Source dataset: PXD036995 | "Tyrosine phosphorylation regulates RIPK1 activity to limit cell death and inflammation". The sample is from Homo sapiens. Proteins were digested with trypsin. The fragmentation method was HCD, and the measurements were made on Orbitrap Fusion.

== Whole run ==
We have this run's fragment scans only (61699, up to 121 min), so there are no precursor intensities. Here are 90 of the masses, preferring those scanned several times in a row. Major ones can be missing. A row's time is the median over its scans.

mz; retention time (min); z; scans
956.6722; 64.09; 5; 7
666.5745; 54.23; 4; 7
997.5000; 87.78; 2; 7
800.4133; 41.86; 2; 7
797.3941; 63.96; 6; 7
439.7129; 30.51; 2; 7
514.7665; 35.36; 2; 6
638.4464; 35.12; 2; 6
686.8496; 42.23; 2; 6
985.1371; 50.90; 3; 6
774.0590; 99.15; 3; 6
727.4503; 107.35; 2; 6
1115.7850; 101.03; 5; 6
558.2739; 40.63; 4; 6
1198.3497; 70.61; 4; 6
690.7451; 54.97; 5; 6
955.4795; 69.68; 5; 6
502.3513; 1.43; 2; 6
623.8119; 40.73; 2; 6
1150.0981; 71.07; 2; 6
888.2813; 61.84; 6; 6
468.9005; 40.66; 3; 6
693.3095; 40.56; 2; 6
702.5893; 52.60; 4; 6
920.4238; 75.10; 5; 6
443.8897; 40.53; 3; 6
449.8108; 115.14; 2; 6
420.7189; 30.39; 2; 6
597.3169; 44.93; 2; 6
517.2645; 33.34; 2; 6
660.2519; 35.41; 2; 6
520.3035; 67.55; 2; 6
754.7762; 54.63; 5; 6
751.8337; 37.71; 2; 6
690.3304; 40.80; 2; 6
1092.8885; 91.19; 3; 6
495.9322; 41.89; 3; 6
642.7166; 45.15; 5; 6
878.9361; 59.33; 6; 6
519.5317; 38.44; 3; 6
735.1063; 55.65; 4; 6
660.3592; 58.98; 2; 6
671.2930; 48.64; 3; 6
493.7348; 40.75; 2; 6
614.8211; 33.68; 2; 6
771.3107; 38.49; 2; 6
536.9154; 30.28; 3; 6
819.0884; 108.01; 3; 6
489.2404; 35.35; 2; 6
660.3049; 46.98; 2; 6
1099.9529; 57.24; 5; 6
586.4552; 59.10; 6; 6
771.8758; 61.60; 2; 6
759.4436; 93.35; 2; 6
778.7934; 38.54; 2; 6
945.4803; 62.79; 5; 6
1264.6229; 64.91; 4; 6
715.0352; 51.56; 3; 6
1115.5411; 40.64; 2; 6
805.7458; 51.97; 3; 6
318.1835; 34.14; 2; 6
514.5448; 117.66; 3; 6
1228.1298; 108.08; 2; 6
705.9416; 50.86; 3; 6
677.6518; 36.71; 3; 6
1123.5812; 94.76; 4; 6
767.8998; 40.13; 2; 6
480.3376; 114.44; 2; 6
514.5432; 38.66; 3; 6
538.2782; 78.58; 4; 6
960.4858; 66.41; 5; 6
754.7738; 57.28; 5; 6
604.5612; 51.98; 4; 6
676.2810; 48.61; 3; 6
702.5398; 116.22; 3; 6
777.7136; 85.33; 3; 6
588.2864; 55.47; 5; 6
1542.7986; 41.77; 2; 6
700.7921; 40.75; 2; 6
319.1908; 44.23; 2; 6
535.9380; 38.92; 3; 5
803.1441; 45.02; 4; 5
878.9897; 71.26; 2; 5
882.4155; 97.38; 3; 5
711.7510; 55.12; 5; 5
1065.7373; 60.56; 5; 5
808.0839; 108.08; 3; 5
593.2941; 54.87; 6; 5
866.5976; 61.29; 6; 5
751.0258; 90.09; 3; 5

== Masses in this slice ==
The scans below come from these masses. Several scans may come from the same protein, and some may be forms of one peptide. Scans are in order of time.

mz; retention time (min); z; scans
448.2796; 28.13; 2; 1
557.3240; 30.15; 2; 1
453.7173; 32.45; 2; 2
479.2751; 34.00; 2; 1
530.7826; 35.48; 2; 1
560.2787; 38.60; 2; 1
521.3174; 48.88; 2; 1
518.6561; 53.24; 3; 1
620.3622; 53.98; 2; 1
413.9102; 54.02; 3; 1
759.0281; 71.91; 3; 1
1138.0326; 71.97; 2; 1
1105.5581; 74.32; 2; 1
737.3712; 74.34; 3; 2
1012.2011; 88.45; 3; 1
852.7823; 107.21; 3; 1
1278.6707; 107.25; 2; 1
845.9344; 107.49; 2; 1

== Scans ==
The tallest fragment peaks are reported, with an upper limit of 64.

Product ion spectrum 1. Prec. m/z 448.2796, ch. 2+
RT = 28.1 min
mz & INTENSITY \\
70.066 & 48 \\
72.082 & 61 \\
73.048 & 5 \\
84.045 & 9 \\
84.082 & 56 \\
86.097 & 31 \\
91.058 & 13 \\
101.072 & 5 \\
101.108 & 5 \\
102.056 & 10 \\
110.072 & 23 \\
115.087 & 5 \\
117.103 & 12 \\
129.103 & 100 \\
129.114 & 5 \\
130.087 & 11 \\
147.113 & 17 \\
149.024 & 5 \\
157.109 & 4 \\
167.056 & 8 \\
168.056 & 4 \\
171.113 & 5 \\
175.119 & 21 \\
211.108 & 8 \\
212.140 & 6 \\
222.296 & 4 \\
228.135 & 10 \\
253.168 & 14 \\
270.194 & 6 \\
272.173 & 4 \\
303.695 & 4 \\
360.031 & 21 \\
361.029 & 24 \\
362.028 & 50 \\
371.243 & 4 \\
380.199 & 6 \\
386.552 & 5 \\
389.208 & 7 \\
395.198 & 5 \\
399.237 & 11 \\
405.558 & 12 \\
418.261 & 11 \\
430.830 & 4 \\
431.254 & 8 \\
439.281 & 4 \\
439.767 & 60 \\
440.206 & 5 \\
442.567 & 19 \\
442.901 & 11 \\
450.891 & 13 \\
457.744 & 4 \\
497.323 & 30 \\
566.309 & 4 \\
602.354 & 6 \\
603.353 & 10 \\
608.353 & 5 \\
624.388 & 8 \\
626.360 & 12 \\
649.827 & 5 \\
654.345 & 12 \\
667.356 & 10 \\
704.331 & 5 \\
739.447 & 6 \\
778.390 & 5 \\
Rank 1: RLVQE(-18.01)IR
Probability correct: 0.60
Other possibilities: none close
Source protein: Acetyl-CoA acetyltransferase, mitochondrial (ACAT1, P24752), if the peptide is right
Interpreted peaks: 175.119 = y1; 399.237 = y3; 626.360 = y5; 739.447 = y6; 270.194 = b2; 497.323 = b4; 608.353 = b5; 157.109 = y1-18; 253.168 = b2-17; 129.114 = a1; 439.767 = parent-17^2+; 72.082 = Imm-V; 84.045 = Imm-Q-17; 86.097 = Imm-L/I; 101.072 = Imm-Q

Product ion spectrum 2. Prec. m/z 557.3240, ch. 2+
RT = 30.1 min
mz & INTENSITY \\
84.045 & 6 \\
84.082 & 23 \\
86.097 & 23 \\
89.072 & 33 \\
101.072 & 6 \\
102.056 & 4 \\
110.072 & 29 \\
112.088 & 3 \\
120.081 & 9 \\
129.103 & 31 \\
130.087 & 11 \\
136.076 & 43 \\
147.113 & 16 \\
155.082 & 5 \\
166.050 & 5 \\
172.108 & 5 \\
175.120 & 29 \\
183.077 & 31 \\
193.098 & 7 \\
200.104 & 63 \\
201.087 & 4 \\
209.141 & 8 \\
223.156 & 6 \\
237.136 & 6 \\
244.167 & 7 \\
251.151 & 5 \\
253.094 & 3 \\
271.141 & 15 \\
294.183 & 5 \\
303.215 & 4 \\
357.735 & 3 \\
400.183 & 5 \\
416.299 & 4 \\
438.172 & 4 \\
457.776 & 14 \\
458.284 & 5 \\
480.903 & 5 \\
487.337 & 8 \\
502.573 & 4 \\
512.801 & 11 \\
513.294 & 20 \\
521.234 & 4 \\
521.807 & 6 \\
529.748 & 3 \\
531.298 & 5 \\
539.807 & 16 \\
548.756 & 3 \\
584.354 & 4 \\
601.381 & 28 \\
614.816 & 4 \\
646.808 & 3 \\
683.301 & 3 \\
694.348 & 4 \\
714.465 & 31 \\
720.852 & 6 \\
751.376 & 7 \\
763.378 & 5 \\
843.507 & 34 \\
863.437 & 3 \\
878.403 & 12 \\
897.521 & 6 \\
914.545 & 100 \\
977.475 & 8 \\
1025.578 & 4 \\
Rank 1: AQAELNALKR
Probability correct: 0.99
Other possibilities: none close
Source protein: Tumor susceptibility gene 101 protein (TSG101, Q99816)
Interpreted peaks: 175.120 = y1; 303.215 = y2; 416.299 = y3; 487.337 = y4; 601.381 = y5; 714.465 = y6; 357.735 = y6^2+; 843.507 = y7; 914.545 = y8; 457.776 = y8^2+; 521.807 = y9^2+; 200.104 = b2; 271.141 = b3; 400.183 = b4; 584.354 = y5-17; 897.521 = y8-17; 1025.578 = y9-17; 512.801 = y9-18^2+; 513.294 = y9-17^2+; 183.077 = b2-17; 172.108 = a2; 201.087 = int AE; 84.045 = Imm-E-18; 84.082 = Imm-K-17; 86.097 = Imm-L/I; 101.072 = Imm-Q; 102.056 = Imm-E; 112.088 = Imm-R-17

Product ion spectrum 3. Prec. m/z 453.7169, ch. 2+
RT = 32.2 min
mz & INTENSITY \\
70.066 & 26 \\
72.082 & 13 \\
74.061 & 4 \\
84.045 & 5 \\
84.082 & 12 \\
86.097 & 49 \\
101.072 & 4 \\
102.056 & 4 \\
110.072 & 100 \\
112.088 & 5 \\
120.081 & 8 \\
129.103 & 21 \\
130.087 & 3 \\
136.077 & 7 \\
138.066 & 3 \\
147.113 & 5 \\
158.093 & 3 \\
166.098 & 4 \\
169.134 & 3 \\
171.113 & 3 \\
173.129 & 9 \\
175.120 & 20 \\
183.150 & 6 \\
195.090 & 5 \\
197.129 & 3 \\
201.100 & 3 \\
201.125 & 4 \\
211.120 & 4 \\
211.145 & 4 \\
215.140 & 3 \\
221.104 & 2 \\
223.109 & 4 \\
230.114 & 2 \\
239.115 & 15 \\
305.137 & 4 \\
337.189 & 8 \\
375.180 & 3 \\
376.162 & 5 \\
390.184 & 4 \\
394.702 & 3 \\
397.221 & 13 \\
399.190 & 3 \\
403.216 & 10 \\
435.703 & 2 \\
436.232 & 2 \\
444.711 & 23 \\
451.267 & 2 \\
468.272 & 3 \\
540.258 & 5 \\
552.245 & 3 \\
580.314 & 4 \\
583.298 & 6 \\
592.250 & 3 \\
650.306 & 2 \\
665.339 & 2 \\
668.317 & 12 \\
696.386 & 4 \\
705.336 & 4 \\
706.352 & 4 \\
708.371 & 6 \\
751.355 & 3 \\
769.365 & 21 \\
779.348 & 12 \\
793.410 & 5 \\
Rank 1: THQAFM(+15.99)R
Probability correct: 0.55
Other possibilities: HTQAFM(+15.99)R (0.35)
The order of two neighbouring residues is in doubt.
Source protein: Integrin alpha-4 (ITGA4, P13612), if the peptide is right
Interpreted peaks under the best match: 175.120 = y1; 540.258 = y4; 668.317 = y5; 239.115 = b2; 158.093 = y1-17; 221.104 = b2-18; 74.061 = a1; 211.120 = a2; 444.711 = parent-18^2+; 84.045 = Imm-Q-17; 101.072 = Imm-Q; 110.072 = Imm-H; 112.088 = Imm-R-17; 120.081 = Imm-F

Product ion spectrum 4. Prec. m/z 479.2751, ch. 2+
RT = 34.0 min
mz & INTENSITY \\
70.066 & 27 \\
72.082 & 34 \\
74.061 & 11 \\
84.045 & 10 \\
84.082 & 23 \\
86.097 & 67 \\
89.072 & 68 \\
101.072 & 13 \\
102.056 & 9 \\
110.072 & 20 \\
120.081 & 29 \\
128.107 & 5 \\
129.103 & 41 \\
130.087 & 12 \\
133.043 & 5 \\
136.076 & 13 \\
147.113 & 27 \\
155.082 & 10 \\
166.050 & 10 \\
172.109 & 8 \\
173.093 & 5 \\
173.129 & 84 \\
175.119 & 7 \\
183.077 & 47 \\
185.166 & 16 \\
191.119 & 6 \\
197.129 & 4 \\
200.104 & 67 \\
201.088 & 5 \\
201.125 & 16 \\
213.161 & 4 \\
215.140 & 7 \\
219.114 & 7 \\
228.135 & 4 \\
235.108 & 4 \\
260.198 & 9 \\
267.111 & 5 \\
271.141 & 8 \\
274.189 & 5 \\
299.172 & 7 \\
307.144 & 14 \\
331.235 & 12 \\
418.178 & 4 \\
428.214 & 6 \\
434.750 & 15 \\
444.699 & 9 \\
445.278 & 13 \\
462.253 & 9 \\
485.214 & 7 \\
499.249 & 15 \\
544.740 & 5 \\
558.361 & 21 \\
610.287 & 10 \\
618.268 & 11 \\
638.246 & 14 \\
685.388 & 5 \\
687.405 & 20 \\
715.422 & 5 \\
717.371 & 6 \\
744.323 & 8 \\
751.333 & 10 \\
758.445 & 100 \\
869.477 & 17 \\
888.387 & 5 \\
Compared with scan 2, the neutral mass is about 156.10 Da lighter. Shared peaks include that scan's b2 and b3. Moved by the same mass: that scan's y2 to 147.113 (y1 here), y3 to 260.198 (y2 here), y4 to 331.235 (y3 here), y5 to 445.278 (y4 here), y6 to 558.361 (y5 here).
Rank 1: AQAELNALK
Probability correct: 0.99
Other possibilities: none close
Source protein: Tumor susceptibility gene 101 protein (TSG101, Q99816)
Interpreted peaks: 147.113 = y1; 260.198 = y2; 331.235 = y3; 445.278 = y4; 558.361 = y5; 687.405 = y6; 758.445 = y7; 200.104 = b2; 271.141 = b3; 129.103 = y1-18; 130.087 = y1-17; 869.477 = y8-17; 434.750 = y8-18^2+; 183.077 = b2-17; 610.287 = b6-17; 172.109 = a2; 173.093 = int AE-28; 201.088 = int AE; 228.135 = int LN; 299.172 = int LNA; 428.214 = int AELN; 84.045 = Imm-E-18; 84.082 = Imm-K-17; 86.097 = Imm-L/I; 101.072 = Imm-Q; 102.056 = Imm-E

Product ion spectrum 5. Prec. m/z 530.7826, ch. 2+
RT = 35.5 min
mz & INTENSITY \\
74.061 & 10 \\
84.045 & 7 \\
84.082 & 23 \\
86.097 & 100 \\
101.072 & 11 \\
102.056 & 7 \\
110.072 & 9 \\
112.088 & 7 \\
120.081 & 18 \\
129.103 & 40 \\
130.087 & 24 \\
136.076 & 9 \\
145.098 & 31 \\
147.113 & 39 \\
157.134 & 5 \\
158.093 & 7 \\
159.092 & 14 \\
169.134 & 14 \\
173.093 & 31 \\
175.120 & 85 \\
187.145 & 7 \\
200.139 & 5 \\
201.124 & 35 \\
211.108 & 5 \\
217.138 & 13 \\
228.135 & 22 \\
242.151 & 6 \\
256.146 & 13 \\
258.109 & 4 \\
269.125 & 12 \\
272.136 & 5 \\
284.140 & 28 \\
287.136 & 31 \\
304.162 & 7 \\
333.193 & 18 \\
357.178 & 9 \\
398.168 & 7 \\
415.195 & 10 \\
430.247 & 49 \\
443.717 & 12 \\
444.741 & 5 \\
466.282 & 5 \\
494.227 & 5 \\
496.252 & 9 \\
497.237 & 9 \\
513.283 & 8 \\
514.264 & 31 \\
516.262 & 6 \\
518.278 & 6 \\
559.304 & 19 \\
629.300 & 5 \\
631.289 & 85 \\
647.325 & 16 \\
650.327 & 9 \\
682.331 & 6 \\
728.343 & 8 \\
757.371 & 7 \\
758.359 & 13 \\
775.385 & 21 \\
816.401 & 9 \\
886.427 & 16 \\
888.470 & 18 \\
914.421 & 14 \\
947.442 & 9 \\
Rank 1: TAIQEELEK
Probability correct: 0.99
Other possibilities: none close
Source protein: Aspartyl aminopeptidase (DNPEP, Q9ULA0)
Interpreted peaks: 147.113 = y1; 647.325 = y5; 775.385 = y6; 888.470 = y7; 444.741 = y7^2+; 173.093 = b2; 129.103 = y1-18; 130.087 = y1-17; 757.371 = y6-18; 758.359 = y6-17; 74.061 = a1; 145.098 = a2; 84.045 = Imm-E-18; 84.082 = Imm-K-17; 86.097 = Imm-L/I; 101.072 = Imm-Q; 102.056 = Imm-E

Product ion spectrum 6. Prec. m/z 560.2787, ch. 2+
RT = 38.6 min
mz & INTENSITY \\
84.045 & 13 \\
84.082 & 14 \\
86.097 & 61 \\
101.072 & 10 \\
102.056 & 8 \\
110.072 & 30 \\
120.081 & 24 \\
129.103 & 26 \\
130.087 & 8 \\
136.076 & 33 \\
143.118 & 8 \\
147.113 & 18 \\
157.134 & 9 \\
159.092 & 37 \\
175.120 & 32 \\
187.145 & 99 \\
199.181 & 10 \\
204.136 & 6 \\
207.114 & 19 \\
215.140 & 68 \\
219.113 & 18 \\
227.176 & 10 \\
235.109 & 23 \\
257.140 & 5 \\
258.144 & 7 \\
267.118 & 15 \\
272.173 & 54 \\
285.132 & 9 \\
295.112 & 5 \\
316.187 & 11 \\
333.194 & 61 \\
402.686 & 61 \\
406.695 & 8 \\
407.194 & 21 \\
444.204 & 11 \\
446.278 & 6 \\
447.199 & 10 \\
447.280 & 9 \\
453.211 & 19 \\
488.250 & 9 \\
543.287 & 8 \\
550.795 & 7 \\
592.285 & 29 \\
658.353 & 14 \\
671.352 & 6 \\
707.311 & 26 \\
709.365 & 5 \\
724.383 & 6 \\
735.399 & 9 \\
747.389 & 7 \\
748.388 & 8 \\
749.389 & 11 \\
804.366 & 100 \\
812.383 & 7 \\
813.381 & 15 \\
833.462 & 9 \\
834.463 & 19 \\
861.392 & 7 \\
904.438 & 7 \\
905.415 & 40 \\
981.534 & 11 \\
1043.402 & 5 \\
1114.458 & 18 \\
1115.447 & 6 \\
Rank 1: TLTPDQW(+31.99)AR
Probability correct: 0.85
Other possibilities: none close
Source protein: BolA-like protein 2 (BOLA2, Q9H3K6)
Interpreted peaks: 175.120 = y1; 592.285 = y4; 707.311 = y5; 804.366 = y6; 402.686 = y6^2+; 905.415 = y7; 453.211 = y7^2+; 215.140 = b2; 316.187 = b3; 447.199 = y3-17; 444.204 = y7-18^2+; 187.145 = a2; 84.045 = Imm-Q-17; 86.097 = Imm-L/I; 101.072 = Imm-Q; 159.092 = Imm-W

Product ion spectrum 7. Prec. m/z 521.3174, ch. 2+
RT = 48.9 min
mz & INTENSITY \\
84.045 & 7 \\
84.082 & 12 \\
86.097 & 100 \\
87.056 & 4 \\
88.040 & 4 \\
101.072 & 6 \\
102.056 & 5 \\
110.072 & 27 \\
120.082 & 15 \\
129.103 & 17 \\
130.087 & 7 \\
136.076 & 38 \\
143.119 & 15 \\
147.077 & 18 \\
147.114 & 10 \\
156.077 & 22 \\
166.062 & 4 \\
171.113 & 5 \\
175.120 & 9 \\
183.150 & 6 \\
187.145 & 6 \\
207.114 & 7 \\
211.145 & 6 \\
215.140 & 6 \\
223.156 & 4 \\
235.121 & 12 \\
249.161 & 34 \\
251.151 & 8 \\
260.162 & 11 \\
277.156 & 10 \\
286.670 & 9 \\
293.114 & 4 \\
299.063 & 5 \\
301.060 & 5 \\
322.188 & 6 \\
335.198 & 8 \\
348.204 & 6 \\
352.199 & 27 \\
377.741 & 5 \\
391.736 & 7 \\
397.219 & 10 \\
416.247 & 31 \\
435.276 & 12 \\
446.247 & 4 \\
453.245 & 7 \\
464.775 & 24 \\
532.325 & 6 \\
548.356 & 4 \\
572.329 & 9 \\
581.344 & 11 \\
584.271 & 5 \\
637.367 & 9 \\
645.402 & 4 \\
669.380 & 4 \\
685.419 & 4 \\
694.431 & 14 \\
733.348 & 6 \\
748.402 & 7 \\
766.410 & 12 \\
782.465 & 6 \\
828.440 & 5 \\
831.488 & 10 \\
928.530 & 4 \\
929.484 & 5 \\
Rank 1: IPHLAIHLQ
Probability correct: 0.99
Other possibilities: none close
Source protein: Aspartyl aminopeptidase (DNPEP, Q9ULA0)
Interpreted peaks: 147.077 = y1; 260.162 = y2; 397.219 = y3; 581.344 = y5; 694.431 = y6; 831.488 = y7; 416.247 = y7^2+; 928.530 = y8; 464.775 = y8^2+; 211.145 = b2; 348.204 = b3; 532.325 = b5; 645.402 = b6; 782.465 = b7; 391.736 = b7^2+; 183.150 = a2; 223.156 = int HL-28; 235.121 = int PH; 251.151 = int HL; 322.188 = int HLA; 435.276 = int HLAI; 84.045 = Imm-Q-17; 86.097 = Imm-L/I; 101.072 = Imm-Q; 110.072 = Imm-H

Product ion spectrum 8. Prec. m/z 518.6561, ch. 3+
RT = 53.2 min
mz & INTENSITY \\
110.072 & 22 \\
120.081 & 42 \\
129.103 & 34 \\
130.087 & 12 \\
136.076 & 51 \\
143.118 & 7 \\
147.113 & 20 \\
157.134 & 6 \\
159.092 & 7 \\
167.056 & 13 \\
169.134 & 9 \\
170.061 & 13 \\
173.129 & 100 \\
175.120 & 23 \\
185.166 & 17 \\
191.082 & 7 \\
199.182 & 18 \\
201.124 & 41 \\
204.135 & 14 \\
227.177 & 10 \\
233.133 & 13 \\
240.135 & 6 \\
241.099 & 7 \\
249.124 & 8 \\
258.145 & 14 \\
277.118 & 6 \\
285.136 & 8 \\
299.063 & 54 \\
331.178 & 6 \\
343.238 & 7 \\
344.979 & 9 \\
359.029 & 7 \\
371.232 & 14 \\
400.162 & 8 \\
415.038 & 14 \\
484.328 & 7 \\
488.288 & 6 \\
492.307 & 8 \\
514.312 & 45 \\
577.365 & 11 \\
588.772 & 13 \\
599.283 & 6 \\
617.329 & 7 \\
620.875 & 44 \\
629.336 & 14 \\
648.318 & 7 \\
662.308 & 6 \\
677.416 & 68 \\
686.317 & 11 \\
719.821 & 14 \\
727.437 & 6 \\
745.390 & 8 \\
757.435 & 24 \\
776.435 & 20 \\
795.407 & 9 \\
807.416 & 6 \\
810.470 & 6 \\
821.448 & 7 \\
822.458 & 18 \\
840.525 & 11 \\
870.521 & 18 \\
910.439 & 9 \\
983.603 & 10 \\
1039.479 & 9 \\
Rank 1: SLLSGLLIKDPNKR
Probability correct: 0.99
Other possibilities: none close
Source protein: RAC-gamma serine/threonine-protein kinase (AKT3, Q9Y243)
Interpreted peaks: 175.120 = y1; 514.312 = y4; 629.336 = y5; 757.435 = y6; 870.521 = y7; 983.603 = y8; 492.307 = y8^2+; 620.875 = y11^2+; 677.416 = y12^2+; 201.124 = b2; 173.129 = a2; 240.135 = int LSG-18; 258.145 = int LSG; 371.232 = int LLSG

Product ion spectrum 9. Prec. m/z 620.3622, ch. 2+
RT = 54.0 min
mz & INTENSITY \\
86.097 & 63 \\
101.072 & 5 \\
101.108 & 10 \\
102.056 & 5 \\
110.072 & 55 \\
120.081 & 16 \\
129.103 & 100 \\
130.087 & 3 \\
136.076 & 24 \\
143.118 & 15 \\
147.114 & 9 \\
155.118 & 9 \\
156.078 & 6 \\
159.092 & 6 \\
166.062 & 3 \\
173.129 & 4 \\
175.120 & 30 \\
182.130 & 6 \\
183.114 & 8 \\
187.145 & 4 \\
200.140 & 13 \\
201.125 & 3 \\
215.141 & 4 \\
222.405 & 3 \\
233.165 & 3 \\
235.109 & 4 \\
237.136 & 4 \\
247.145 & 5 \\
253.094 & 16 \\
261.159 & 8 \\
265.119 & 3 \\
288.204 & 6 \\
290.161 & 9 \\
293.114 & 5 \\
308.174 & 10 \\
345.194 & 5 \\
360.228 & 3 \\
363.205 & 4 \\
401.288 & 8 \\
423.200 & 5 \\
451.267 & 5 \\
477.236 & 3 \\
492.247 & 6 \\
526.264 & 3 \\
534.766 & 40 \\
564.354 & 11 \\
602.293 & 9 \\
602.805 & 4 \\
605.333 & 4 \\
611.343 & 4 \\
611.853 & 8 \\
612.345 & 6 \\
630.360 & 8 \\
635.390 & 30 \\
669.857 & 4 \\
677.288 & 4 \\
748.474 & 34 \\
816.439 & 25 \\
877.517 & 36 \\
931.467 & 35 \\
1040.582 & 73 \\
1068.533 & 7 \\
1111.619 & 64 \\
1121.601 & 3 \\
Rank 1: KAYELALYLR
Probability correct: 0.99
Other possibilities: none close
Source protein: a variant or close relative of Profilin-2 (PFN2, P35080)
Interpreted peaks: 175.120 = y1; 288.204 = y2; 451.267 = y3; 564.354 = y4; 635.390 = y5; 748.474 = y6; 877.517 = y7; 1040.582 = y8; 1111.619 = y9; 200.140 = b2; 363.205 = b3; 492.247 = b4; 605.333 = b5; 182.130 = b2-18; 183.114 = b2-17; 345.194 = b3-18; 101.108 = a1; 611.853 = parent-17^2+; 235.109 = int AY; 265.119 = int YE-28; 293.114 = int YE; 477.236 = int AYEL; 86.097 = Imm-L/I; 102.056 = Imm-E; 136.076 = Imm-Y

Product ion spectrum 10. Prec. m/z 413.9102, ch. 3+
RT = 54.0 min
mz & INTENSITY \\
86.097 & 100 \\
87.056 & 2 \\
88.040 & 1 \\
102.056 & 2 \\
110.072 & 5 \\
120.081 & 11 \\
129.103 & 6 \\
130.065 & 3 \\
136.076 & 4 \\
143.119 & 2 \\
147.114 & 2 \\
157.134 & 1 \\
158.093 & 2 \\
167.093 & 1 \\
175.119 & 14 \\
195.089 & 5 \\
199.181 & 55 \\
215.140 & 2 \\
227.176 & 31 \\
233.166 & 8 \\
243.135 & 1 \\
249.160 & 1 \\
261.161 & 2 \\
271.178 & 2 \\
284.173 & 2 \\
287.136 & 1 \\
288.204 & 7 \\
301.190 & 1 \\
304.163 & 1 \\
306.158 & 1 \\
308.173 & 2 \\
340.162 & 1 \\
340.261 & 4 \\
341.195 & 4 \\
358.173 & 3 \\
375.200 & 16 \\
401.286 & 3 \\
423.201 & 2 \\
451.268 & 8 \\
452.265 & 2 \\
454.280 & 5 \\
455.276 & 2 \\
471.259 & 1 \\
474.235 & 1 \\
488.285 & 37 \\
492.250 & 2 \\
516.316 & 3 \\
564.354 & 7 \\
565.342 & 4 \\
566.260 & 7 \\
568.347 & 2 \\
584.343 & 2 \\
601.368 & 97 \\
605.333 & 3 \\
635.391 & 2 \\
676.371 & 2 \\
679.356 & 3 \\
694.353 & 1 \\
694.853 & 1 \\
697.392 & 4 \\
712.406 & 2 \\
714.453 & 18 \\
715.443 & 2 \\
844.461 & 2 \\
The same neutral mass as scan 9, at another charge and at about the same time. Recurring here: that scan's b4, b5, y1, y2, y3, y4 and y5.
Rank 1: KAYELALYLR
Probability correct: 0.99
Other possibilities: none close
Source protein: a variant or close relative of Profilin-2 (PFN2, P35080)
Interpreted peaks: 175.119 = y1; 288.204 = y2; 451.268 = y3; 564.354 = y4; 635.391 = y5; 492.250 = b4; 605.333 = b5; 676.371 = b6; 158.093 = y1-17; 271.178 = y2-17; 474.235 = b4-18; 86.097 = Imm-L/I; 102.056 = Imm-E; 136.076 = Imm-Y

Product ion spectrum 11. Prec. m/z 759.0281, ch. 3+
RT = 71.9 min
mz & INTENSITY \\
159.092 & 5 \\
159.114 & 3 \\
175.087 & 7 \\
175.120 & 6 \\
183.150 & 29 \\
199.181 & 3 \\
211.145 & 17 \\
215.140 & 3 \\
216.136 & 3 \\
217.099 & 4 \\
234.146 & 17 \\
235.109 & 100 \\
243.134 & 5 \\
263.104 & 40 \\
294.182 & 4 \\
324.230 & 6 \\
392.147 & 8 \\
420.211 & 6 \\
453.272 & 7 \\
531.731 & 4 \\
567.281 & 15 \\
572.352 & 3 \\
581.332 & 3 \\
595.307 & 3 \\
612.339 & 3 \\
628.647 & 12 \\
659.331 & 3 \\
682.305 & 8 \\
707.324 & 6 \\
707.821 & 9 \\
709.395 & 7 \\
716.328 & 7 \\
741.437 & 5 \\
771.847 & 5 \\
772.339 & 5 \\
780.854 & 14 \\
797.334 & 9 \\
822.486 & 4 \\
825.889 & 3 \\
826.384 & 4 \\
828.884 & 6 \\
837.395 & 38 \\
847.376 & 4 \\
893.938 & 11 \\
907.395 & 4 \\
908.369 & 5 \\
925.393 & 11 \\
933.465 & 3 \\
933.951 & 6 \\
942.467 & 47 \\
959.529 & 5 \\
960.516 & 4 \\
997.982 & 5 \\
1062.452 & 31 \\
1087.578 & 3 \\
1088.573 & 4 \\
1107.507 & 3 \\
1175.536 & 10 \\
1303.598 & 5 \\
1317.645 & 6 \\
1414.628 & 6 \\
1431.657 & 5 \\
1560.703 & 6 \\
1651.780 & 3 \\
Rank 1: DFEPILEQQIHQDDFGESK
Probability correct: 0.99
Other possibilities: none close
Source protein: Elongator complex protein 1 (ELP1, O95163)
Interpreted peaks: 234.146 = y2; 420.211 = y4; 567.281 = y5; 682.305 = y6; 797.334 = y7; 925.393 = y8; 1062.452 = y9; 531.731 = y9^2+; 1175.536 = y10; 1303.598 = y11; 1431.657 = y12; 716.328 = y12^2+; 1560.703 = y13; 780.854 = y13^2+; 837.395 = y14^2+; 893.938 = y15^2+; 942.467 = y16^2+; 628.647 = y16^3+; 263.104 = b2; 392.147 = b3; 216.136 = y2-18; 908.369 = y8-17; 1414.628 = y12-17; 707.324 = y12-18^2+; 707.821 = y12-17^2+; 771.847 = y13-18^2+; 772.339 = y13-17^2+; 828.884 = y14-17^2+; 933.465 = y16-18^2+; 933.951 = y16-17^2+; 997.982 = y17-18^2+; 235.109 = a2; 183.150 = int PI-28; 211.145 = int PI; 215.140 = int LE-28; 243.134 = int LE; 324.230 = int PIL; 453.272 = int EPIL; 581.332 = int PILEQ; 709.395 = int PILEQQ

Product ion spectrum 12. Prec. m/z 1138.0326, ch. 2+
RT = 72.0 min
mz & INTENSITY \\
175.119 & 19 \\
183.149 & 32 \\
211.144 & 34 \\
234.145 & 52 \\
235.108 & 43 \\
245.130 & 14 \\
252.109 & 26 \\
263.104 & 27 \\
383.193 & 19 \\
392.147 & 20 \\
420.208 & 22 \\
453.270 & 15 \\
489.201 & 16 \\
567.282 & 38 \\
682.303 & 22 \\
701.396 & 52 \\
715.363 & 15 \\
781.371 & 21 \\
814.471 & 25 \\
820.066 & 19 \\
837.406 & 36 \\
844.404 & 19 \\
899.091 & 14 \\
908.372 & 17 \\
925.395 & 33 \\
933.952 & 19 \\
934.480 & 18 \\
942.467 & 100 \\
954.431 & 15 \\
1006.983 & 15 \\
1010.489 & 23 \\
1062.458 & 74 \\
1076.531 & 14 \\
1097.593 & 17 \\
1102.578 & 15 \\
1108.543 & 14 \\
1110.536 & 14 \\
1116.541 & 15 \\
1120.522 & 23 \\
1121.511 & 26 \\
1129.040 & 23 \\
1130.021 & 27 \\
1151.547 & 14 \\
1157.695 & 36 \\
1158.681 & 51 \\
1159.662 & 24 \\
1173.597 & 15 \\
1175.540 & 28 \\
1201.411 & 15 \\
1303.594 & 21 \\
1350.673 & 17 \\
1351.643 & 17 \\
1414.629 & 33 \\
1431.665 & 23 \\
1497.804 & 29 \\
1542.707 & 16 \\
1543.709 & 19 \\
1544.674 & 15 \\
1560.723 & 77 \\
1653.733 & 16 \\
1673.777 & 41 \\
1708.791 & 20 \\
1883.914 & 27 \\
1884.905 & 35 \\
The same neutral mass as scan 11, in a different charge state and at about the same time. The peaks in common include scan 11's y8, y9, y10, y11, y12, y13, y14^2+ and y16^2+.
Rank 1: DFEPILEQQIHQDDFGESK
Probability correct: 0.99
Other possibilities: none close
Source protein: Elongator complex protein 1 (ELP1, O95163)
Interpreted peaks: 234.145 = y2; 420.208 = y4; 567.282 = y5; 682.303 = y6; 925.395 = y8; 1062.458 = y9; 1175.540 = y10; 1303.594 = y11; 1431.665 = y12; 1560.723 = y13; 1673.777 = y14; 837.406 = y14^2+; 1883.914 = y16; 942.467 = y16^2+; 1006.983 = y17^2+; 263.104 = b2; 392.147 = b3; 489.201 = b4; 715.363 = b6; 844.404 = b7; 1350.673 = b11; 1708.791 = b14; 908.372 = y8-17; 1414.629 = y12-17; 1542.707 = y13-18; 933.952 = y16-17^2+; 235.108 = a2; 1129.040 = parent-18^2+; 183.149 = int PI-28; 211.144 = int PI; 453.270 = int EPIL; 1543.709 = y13-18 isotope; 1884.905 = y16 isotope

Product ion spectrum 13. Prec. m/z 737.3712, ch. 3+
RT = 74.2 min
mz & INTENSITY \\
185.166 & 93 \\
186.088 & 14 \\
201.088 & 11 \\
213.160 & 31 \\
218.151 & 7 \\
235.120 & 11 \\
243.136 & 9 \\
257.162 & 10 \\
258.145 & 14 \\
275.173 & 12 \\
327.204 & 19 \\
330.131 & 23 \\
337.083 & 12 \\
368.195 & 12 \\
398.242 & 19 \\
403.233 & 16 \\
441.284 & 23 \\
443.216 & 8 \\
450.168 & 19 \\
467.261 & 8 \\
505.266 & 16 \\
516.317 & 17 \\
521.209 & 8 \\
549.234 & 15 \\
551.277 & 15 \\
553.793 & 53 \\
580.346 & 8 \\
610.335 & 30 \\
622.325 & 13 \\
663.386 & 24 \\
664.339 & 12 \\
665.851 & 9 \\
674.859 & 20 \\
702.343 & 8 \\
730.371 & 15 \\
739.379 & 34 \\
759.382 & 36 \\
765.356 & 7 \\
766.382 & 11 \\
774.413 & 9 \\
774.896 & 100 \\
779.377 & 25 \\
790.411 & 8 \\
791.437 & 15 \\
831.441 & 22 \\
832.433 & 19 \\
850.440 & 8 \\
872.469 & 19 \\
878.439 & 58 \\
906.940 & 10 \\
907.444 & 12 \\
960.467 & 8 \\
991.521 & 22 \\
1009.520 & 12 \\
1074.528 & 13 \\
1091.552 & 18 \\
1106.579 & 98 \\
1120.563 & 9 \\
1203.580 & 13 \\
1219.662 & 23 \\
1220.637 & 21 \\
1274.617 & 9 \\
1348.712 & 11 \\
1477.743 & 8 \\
Rank 1: LVNAC(+47.98)LAEELPHIHAFEQK
Probability correct: 0.90
Other possibilities: none close
Source protein: BolA-like protein 2 (BOLA2, Q9H3K6)
Interpreted peaks: 275.173 = y2; 622.325 = y5; 759.382 = y6; 872.469 = y7; 1009.520 = y8; 505.266 = y8^2+; 1106.579 = y9; 553.793 = y9^2+; 1219.662 = y10; 610.335 = y10^2+; 1348.712 = y11; 674.859 = y11^2+; 1477.743 = y12; 739.379 = y12^2+; 774.896 = y13^2+; 831.441 = y14^2+; 906.940 = y15^2+; 213.160 = b2; 327.204 = b3; 398.242 = b4; 549.234 = b5; 257.162 = y2-18; 258.145 = y2-17; 991.521 = y8-18; 665.851 = y11-18^2+; 730.371 = y12-18^2+; 766.382 = y13-17^2+; 185.166 = a2; 186.088 = int NA; 201.088 = int AE; 235.120 = int PH; 243.136 = int EL; 330.131 = int AEE; 337.083 = int NAC(+47.98); 443.216 = int LAEE; 450.168 = int NAC(+47.98)L; 907.444 = y15^2+ isotope

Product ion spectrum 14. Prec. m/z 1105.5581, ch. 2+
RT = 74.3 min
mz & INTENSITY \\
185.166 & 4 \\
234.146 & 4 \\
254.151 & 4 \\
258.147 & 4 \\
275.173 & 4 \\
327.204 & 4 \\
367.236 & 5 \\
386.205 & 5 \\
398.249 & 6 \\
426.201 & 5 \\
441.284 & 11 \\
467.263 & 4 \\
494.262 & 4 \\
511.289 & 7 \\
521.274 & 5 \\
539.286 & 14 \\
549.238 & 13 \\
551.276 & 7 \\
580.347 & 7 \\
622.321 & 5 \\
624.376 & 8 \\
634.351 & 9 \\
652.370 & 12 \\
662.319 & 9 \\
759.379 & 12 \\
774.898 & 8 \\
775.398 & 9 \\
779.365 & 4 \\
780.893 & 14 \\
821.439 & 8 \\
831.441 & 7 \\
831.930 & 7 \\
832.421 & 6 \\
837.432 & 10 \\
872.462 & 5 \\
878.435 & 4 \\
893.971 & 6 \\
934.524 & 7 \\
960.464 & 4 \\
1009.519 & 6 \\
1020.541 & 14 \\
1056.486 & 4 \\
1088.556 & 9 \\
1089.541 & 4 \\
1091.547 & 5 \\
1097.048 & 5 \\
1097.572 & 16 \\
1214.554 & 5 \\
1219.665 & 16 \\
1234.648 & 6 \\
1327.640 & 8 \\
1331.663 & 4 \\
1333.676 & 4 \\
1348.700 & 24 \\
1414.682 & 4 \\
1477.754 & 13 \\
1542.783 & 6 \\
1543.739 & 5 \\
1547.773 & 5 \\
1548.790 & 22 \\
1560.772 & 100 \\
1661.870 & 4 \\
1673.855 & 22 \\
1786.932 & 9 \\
Same neutral mass as scan 13, in a different charge state and at about the same time. Recurring here: scan 13's y6, y7, y8, y10, y11, y12, y13^2+ and y14^2+.
Rank 1: LVNAC(+47.98)LAEELPHIHAFEQK
Probability correct: 0.90
Other possibilities: none close
Source protein: BolA-like protein 2 (BOLA2, Q9H3K6)
Interpreted peaks: 275.173 = y2; 551.276 = y4; 622.321 = y5; 759.379 = y6; 872.462 = y7; 1009.519 = y8; 1219.665 = y10; 1348.700 = y11; 1477.754 = y12; 1548.790 = y13; 774.898 = y13^2+; 1661.870 = y14; 831.441 = y14^2+; 327.204 = b3; 549.238 = b5; 662.319 = b6; 258.147 = y2-17; 386.205 = y3-18; 1088.556 = y9-18; 1089.541 = y9-17; 1331.663 = y11-17; 185.166 = a2; 1097.048 = parent-17^2+; 775.398 = y13^2+ isotope

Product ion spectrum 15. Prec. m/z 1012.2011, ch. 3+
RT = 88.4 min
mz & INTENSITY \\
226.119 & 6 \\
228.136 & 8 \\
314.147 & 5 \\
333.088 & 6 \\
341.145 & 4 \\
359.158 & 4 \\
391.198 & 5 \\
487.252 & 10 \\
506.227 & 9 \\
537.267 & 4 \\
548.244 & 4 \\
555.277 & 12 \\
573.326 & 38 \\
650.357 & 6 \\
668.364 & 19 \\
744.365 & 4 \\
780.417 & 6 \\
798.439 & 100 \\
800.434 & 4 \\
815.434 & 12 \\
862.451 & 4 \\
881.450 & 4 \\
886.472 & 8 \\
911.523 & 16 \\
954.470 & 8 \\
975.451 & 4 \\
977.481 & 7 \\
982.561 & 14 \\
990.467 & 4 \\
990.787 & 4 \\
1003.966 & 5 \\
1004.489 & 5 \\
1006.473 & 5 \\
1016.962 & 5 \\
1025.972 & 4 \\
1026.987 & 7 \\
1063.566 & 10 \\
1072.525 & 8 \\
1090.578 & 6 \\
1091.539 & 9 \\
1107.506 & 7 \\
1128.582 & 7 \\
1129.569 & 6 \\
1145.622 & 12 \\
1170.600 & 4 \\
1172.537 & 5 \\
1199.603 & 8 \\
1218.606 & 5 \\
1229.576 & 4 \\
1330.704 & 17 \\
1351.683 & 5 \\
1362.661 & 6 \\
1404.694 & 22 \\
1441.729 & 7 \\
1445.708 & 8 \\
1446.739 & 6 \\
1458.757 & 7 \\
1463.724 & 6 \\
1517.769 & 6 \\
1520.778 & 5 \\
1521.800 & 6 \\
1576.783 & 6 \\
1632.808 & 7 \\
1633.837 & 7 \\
Rank 1: PSSSPVIFAGGQAYTIQGQYAIPQPDLTK
Probability correct: 0.99
Other possibilities: none close
Source protein: Isoform 4 of Poly(rC)-binding protein 2 (PCBP2, Q15366-4) (or a close relative)
Interpreted peaks: 573.326 = y5; 798.439 = y7; 911.523 = y8; 982.561 = y9; 1145.622 = y10; 1330.704 = y12; 1458.757 = y13; 359.158 = b4; 555.277 = b6; 668.364 = b7; 815.434 = b8; 886.472 = b9; 1128.582 = b12; 1199.603 = b13; 1362.661 = b14; 1463.724 = b15; 1441.729 = y13-17; 341.145 = b4-18; 537.267 = b6-18; 650.357 = b7-18; 1445.708 = b15-18; 226.119 = int PQ; 314.147 = int QGQ

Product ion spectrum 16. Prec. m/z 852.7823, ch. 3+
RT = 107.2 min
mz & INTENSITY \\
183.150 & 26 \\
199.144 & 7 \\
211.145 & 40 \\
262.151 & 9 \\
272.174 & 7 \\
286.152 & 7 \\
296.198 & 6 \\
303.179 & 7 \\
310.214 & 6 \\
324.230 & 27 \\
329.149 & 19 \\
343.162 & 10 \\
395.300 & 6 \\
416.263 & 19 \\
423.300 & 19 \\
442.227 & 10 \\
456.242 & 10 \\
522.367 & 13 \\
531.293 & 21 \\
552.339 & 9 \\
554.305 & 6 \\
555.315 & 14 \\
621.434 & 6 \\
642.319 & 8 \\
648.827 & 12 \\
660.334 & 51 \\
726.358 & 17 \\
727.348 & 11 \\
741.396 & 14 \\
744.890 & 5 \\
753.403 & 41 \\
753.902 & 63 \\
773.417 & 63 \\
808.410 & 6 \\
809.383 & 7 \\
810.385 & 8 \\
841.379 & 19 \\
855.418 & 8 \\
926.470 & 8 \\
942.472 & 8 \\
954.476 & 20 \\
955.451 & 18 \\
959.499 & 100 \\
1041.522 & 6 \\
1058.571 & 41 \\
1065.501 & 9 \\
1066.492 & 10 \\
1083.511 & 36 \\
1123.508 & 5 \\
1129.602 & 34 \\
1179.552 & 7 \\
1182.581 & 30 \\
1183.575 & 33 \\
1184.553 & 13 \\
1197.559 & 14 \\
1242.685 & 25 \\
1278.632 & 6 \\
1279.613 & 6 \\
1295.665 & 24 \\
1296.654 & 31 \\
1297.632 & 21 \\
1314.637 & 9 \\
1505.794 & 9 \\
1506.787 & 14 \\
Rank 1: VNDLLWNADSSVLAVWLEDLQR
Probability correct: 0.99
Other possibilities: none close
Source protein: Elongator complex protein 1 (ELP1, O95163)
Interpreted peaks: 303.179 = y2; 416.263 = y3; 531.293 = y4; 660.334 = y5; 773.417 = y6; 959.499 = y7; 1058.571 = y8; 1129.602 = y9; 1242.685 = y10; 329.149 = b3; 442.227 = b4; 555.315 = b5; 741.396 = b6; 926.470 = b8; 1314.637 = b12; 286.152 = y2-17; 642.319 = y5-18; 942.472 = y7-17; 1197.559 = b11-18; 343.162 = int NDL

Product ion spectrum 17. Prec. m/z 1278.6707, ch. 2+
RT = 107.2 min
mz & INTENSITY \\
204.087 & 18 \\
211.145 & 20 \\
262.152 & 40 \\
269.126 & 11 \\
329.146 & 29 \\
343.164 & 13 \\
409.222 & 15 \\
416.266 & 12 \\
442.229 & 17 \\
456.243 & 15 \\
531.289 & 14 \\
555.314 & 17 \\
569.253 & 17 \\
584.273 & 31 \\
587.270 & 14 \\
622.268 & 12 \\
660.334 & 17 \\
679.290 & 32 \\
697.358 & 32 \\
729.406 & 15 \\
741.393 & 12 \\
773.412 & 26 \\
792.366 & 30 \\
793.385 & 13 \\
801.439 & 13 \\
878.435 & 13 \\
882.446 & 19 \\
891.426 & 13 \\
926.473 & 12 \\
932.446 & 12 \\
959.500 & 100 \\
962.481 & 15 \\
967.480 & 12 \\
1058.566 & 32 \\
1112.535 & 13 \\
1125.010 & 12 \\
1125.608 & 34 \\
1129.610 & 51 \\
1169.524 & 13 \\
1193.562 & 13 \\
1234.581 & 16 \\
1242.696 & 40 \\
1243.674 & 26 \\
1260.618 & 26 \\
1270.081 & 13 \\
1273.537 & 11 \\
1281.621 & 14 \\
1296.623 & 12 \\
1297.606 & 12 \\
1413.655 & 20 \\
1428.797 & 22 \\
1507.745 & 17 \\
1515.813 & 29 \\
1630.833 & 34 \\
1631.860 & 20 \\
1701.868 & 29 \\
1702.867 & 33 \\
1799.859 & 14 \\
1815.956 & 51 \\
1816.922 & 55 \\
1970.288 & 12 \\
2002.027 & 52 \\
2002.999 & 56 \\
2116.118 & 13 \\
Same neutral mass as scan 16, at another charge and at about the same time. Recurring here: that scan's y3, y4, y5, y6, y7, y8, y9 and y10.
Rank 1: VNDLLWNADSSVLAVWLEDLQR
Probability correct: 0.99
Other possibilities: none close
Source protein: Elongator complex protein 1 (ELP1, O95163)
Interpreted peaks: 416.266 = y3; 531.289 = y4; 660.334 = y5; 773.412 = y6; 959.500 = y7; 1058.566 = y8; 1129.610 = y9; 1242.696 = y10; 1428.797 = y12; 1515.813 = y13; 1630.833 = y14; 1701.868 = y15; 1815.956 = y16; 2002.027 = y17; 329.146 = b3; 442.229 = b4; 555.314 = b5; 741.393 = b6; 926.473 = b8; 1296.623 = b12-18; 1297.606 = b12-17; 343.164 = int NDL; 456.243 = int NDLL; 1702.867 = y15 isotope

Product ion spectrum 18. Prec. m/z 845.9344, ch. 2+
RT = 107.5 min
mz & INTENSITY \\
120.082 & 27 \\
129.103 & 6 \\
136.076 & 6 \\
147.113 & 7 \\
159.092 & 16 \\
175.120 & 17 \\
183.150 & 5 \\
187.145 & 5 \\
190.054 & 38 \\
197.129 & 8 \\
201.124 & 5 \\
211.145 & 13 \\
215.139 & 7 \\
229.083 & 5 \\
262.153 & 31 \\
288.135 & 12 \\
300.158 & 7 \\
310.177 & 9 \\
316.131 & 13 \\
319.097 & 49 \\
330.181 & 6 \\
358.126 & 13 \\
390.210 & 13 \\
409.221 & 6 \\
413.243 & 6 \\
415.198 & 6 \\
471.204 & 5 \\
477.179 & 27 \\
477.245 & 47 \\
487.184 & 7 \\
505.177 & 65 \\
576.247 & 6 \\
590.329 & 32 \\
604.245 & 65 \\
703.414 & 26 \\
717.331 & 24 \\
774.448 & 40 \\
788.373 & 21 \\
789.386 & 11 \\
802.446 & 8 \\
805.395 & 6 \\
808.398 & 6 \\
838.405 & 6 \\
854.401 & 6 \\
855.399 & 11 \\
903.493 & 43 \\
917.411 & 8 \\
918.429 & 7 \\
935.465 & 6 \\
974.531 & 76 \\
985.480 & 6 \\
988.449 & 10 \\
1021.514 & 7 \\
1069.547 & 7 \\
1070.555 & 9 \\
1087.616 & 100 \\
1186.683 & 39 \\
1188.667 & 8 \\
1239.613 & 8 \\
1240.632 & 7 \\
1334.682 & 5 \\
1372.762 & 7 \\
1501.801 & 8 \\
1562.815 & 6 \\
Rank 1: (+42.01)-M(+15.99)EWVLAEALLSQSR
Probability correct: 0.99
Other possibilities: none close
Source protein: tRNA (guanosine(18)-2'-O)-methyltransferase TARBP1 (TARBP1, Q13395)
Interpreted peaks: 175.120 = y1; 262.153 = y2; 390.210 = y3; 477.245 = y4; 590.329 = y5; 703.414 = y6; 774.448 = y7; 903.493 = y8; 974.531 = y9; 1087.616 = y10; 1186.683 = y11; 1372.762 = y12; 1501.801 = y13; 190.054 = b1; 319.097 = b2; 505.177 = b3; 604.245 = b4; 717.331 = b5; 788.373 = b6; 917.411 = b7; 988.449 = b8; 477.179 = a3; 201.124 = int LS; 288.135 = int EW-28; 316.131 = int EW; 413.243 = int VLAE; 415.198 = int EWV; 159.092 = Imm-W

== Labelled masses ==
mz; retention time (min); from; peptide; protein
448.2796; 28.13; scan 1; RLVQE(-18.01)IR (uncertain); ACAT1, if the peptide is right
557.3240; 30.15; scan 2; AQAELNALKR; TSG101
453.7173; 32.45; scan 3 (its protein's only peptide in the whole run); THQAFM(+15.99)R (uncertain); ITGA4, if the peptide is right (rests on one peptide)
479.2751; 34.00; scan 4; AQAELNALK; TSG101
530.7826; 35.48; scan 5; TAIQEELEK; DNPEP
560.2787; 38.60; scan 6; TLTPDQW(+31.99)AR; BOLA2
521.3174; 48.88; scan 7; IPHLAIHLQ; DNPEP
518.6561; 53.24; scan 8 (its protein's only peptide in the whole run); SLLSGLLIKDPNKR; AKT3 (rests on one peptide)
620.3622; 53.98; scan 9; KAYELALYLR; a variant or close relative of PFN2
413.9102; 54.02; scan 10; KAYELALYLR; a variant or close relative of PFN2
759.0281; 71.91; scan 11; DFEPILEQQIHQDDFGESK; ELP1
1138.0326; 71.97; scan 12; DFEPILEQQIHQDDFGESK; ELP1
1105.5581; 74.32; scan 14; LVNAC(+47.98)LAEELPHIHAFEQK; BOLA2
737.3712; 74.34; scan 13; LVNAC(+47.98)LAEELPHIHAFEQK; BOLA2
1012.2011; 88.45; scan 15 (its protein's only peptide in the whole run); PSSSPVIFAGGQAYTIQGQYAIPQPDLTK; PCBP2 (or a close relative) (rests on one peptide)
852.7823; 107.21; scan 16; VNDLLWNADSSVLAVWLEDLQR; ELP1
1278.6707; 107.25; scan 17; VNDLLWNADSSVLAVWLEDLQR; ELP1
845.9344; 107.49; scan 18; (+42.01)-M(+15.99)EWVLAEALLSQSR; TARBP1

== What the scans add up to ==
- Scans 2 and 4: 2 peptides of Tumor susceptibility gene 101 protein (TSG101, Q99816). These scans cover residues 249-258 of its 390 residues.
- Scans 5 and 7: 2 peptides of Aspartyl aminopeptidase (DNPEP, Q9ULA0). These scans cover residues 174-182 and 203-211 of its 485 residues.
- Scans 6, 13 and 14: 2 peptides of BolA-like protein 2 (BOLA2, Q9H3K6). These scans cover residues 55-82 of its 86 residues.
- Scans 11, 12, 16 and 17: 2 peptides of Elongator complex protein 1 (ELP1, O95163). These scans cover residues 139-157 and 289-310 of its 1332 residues.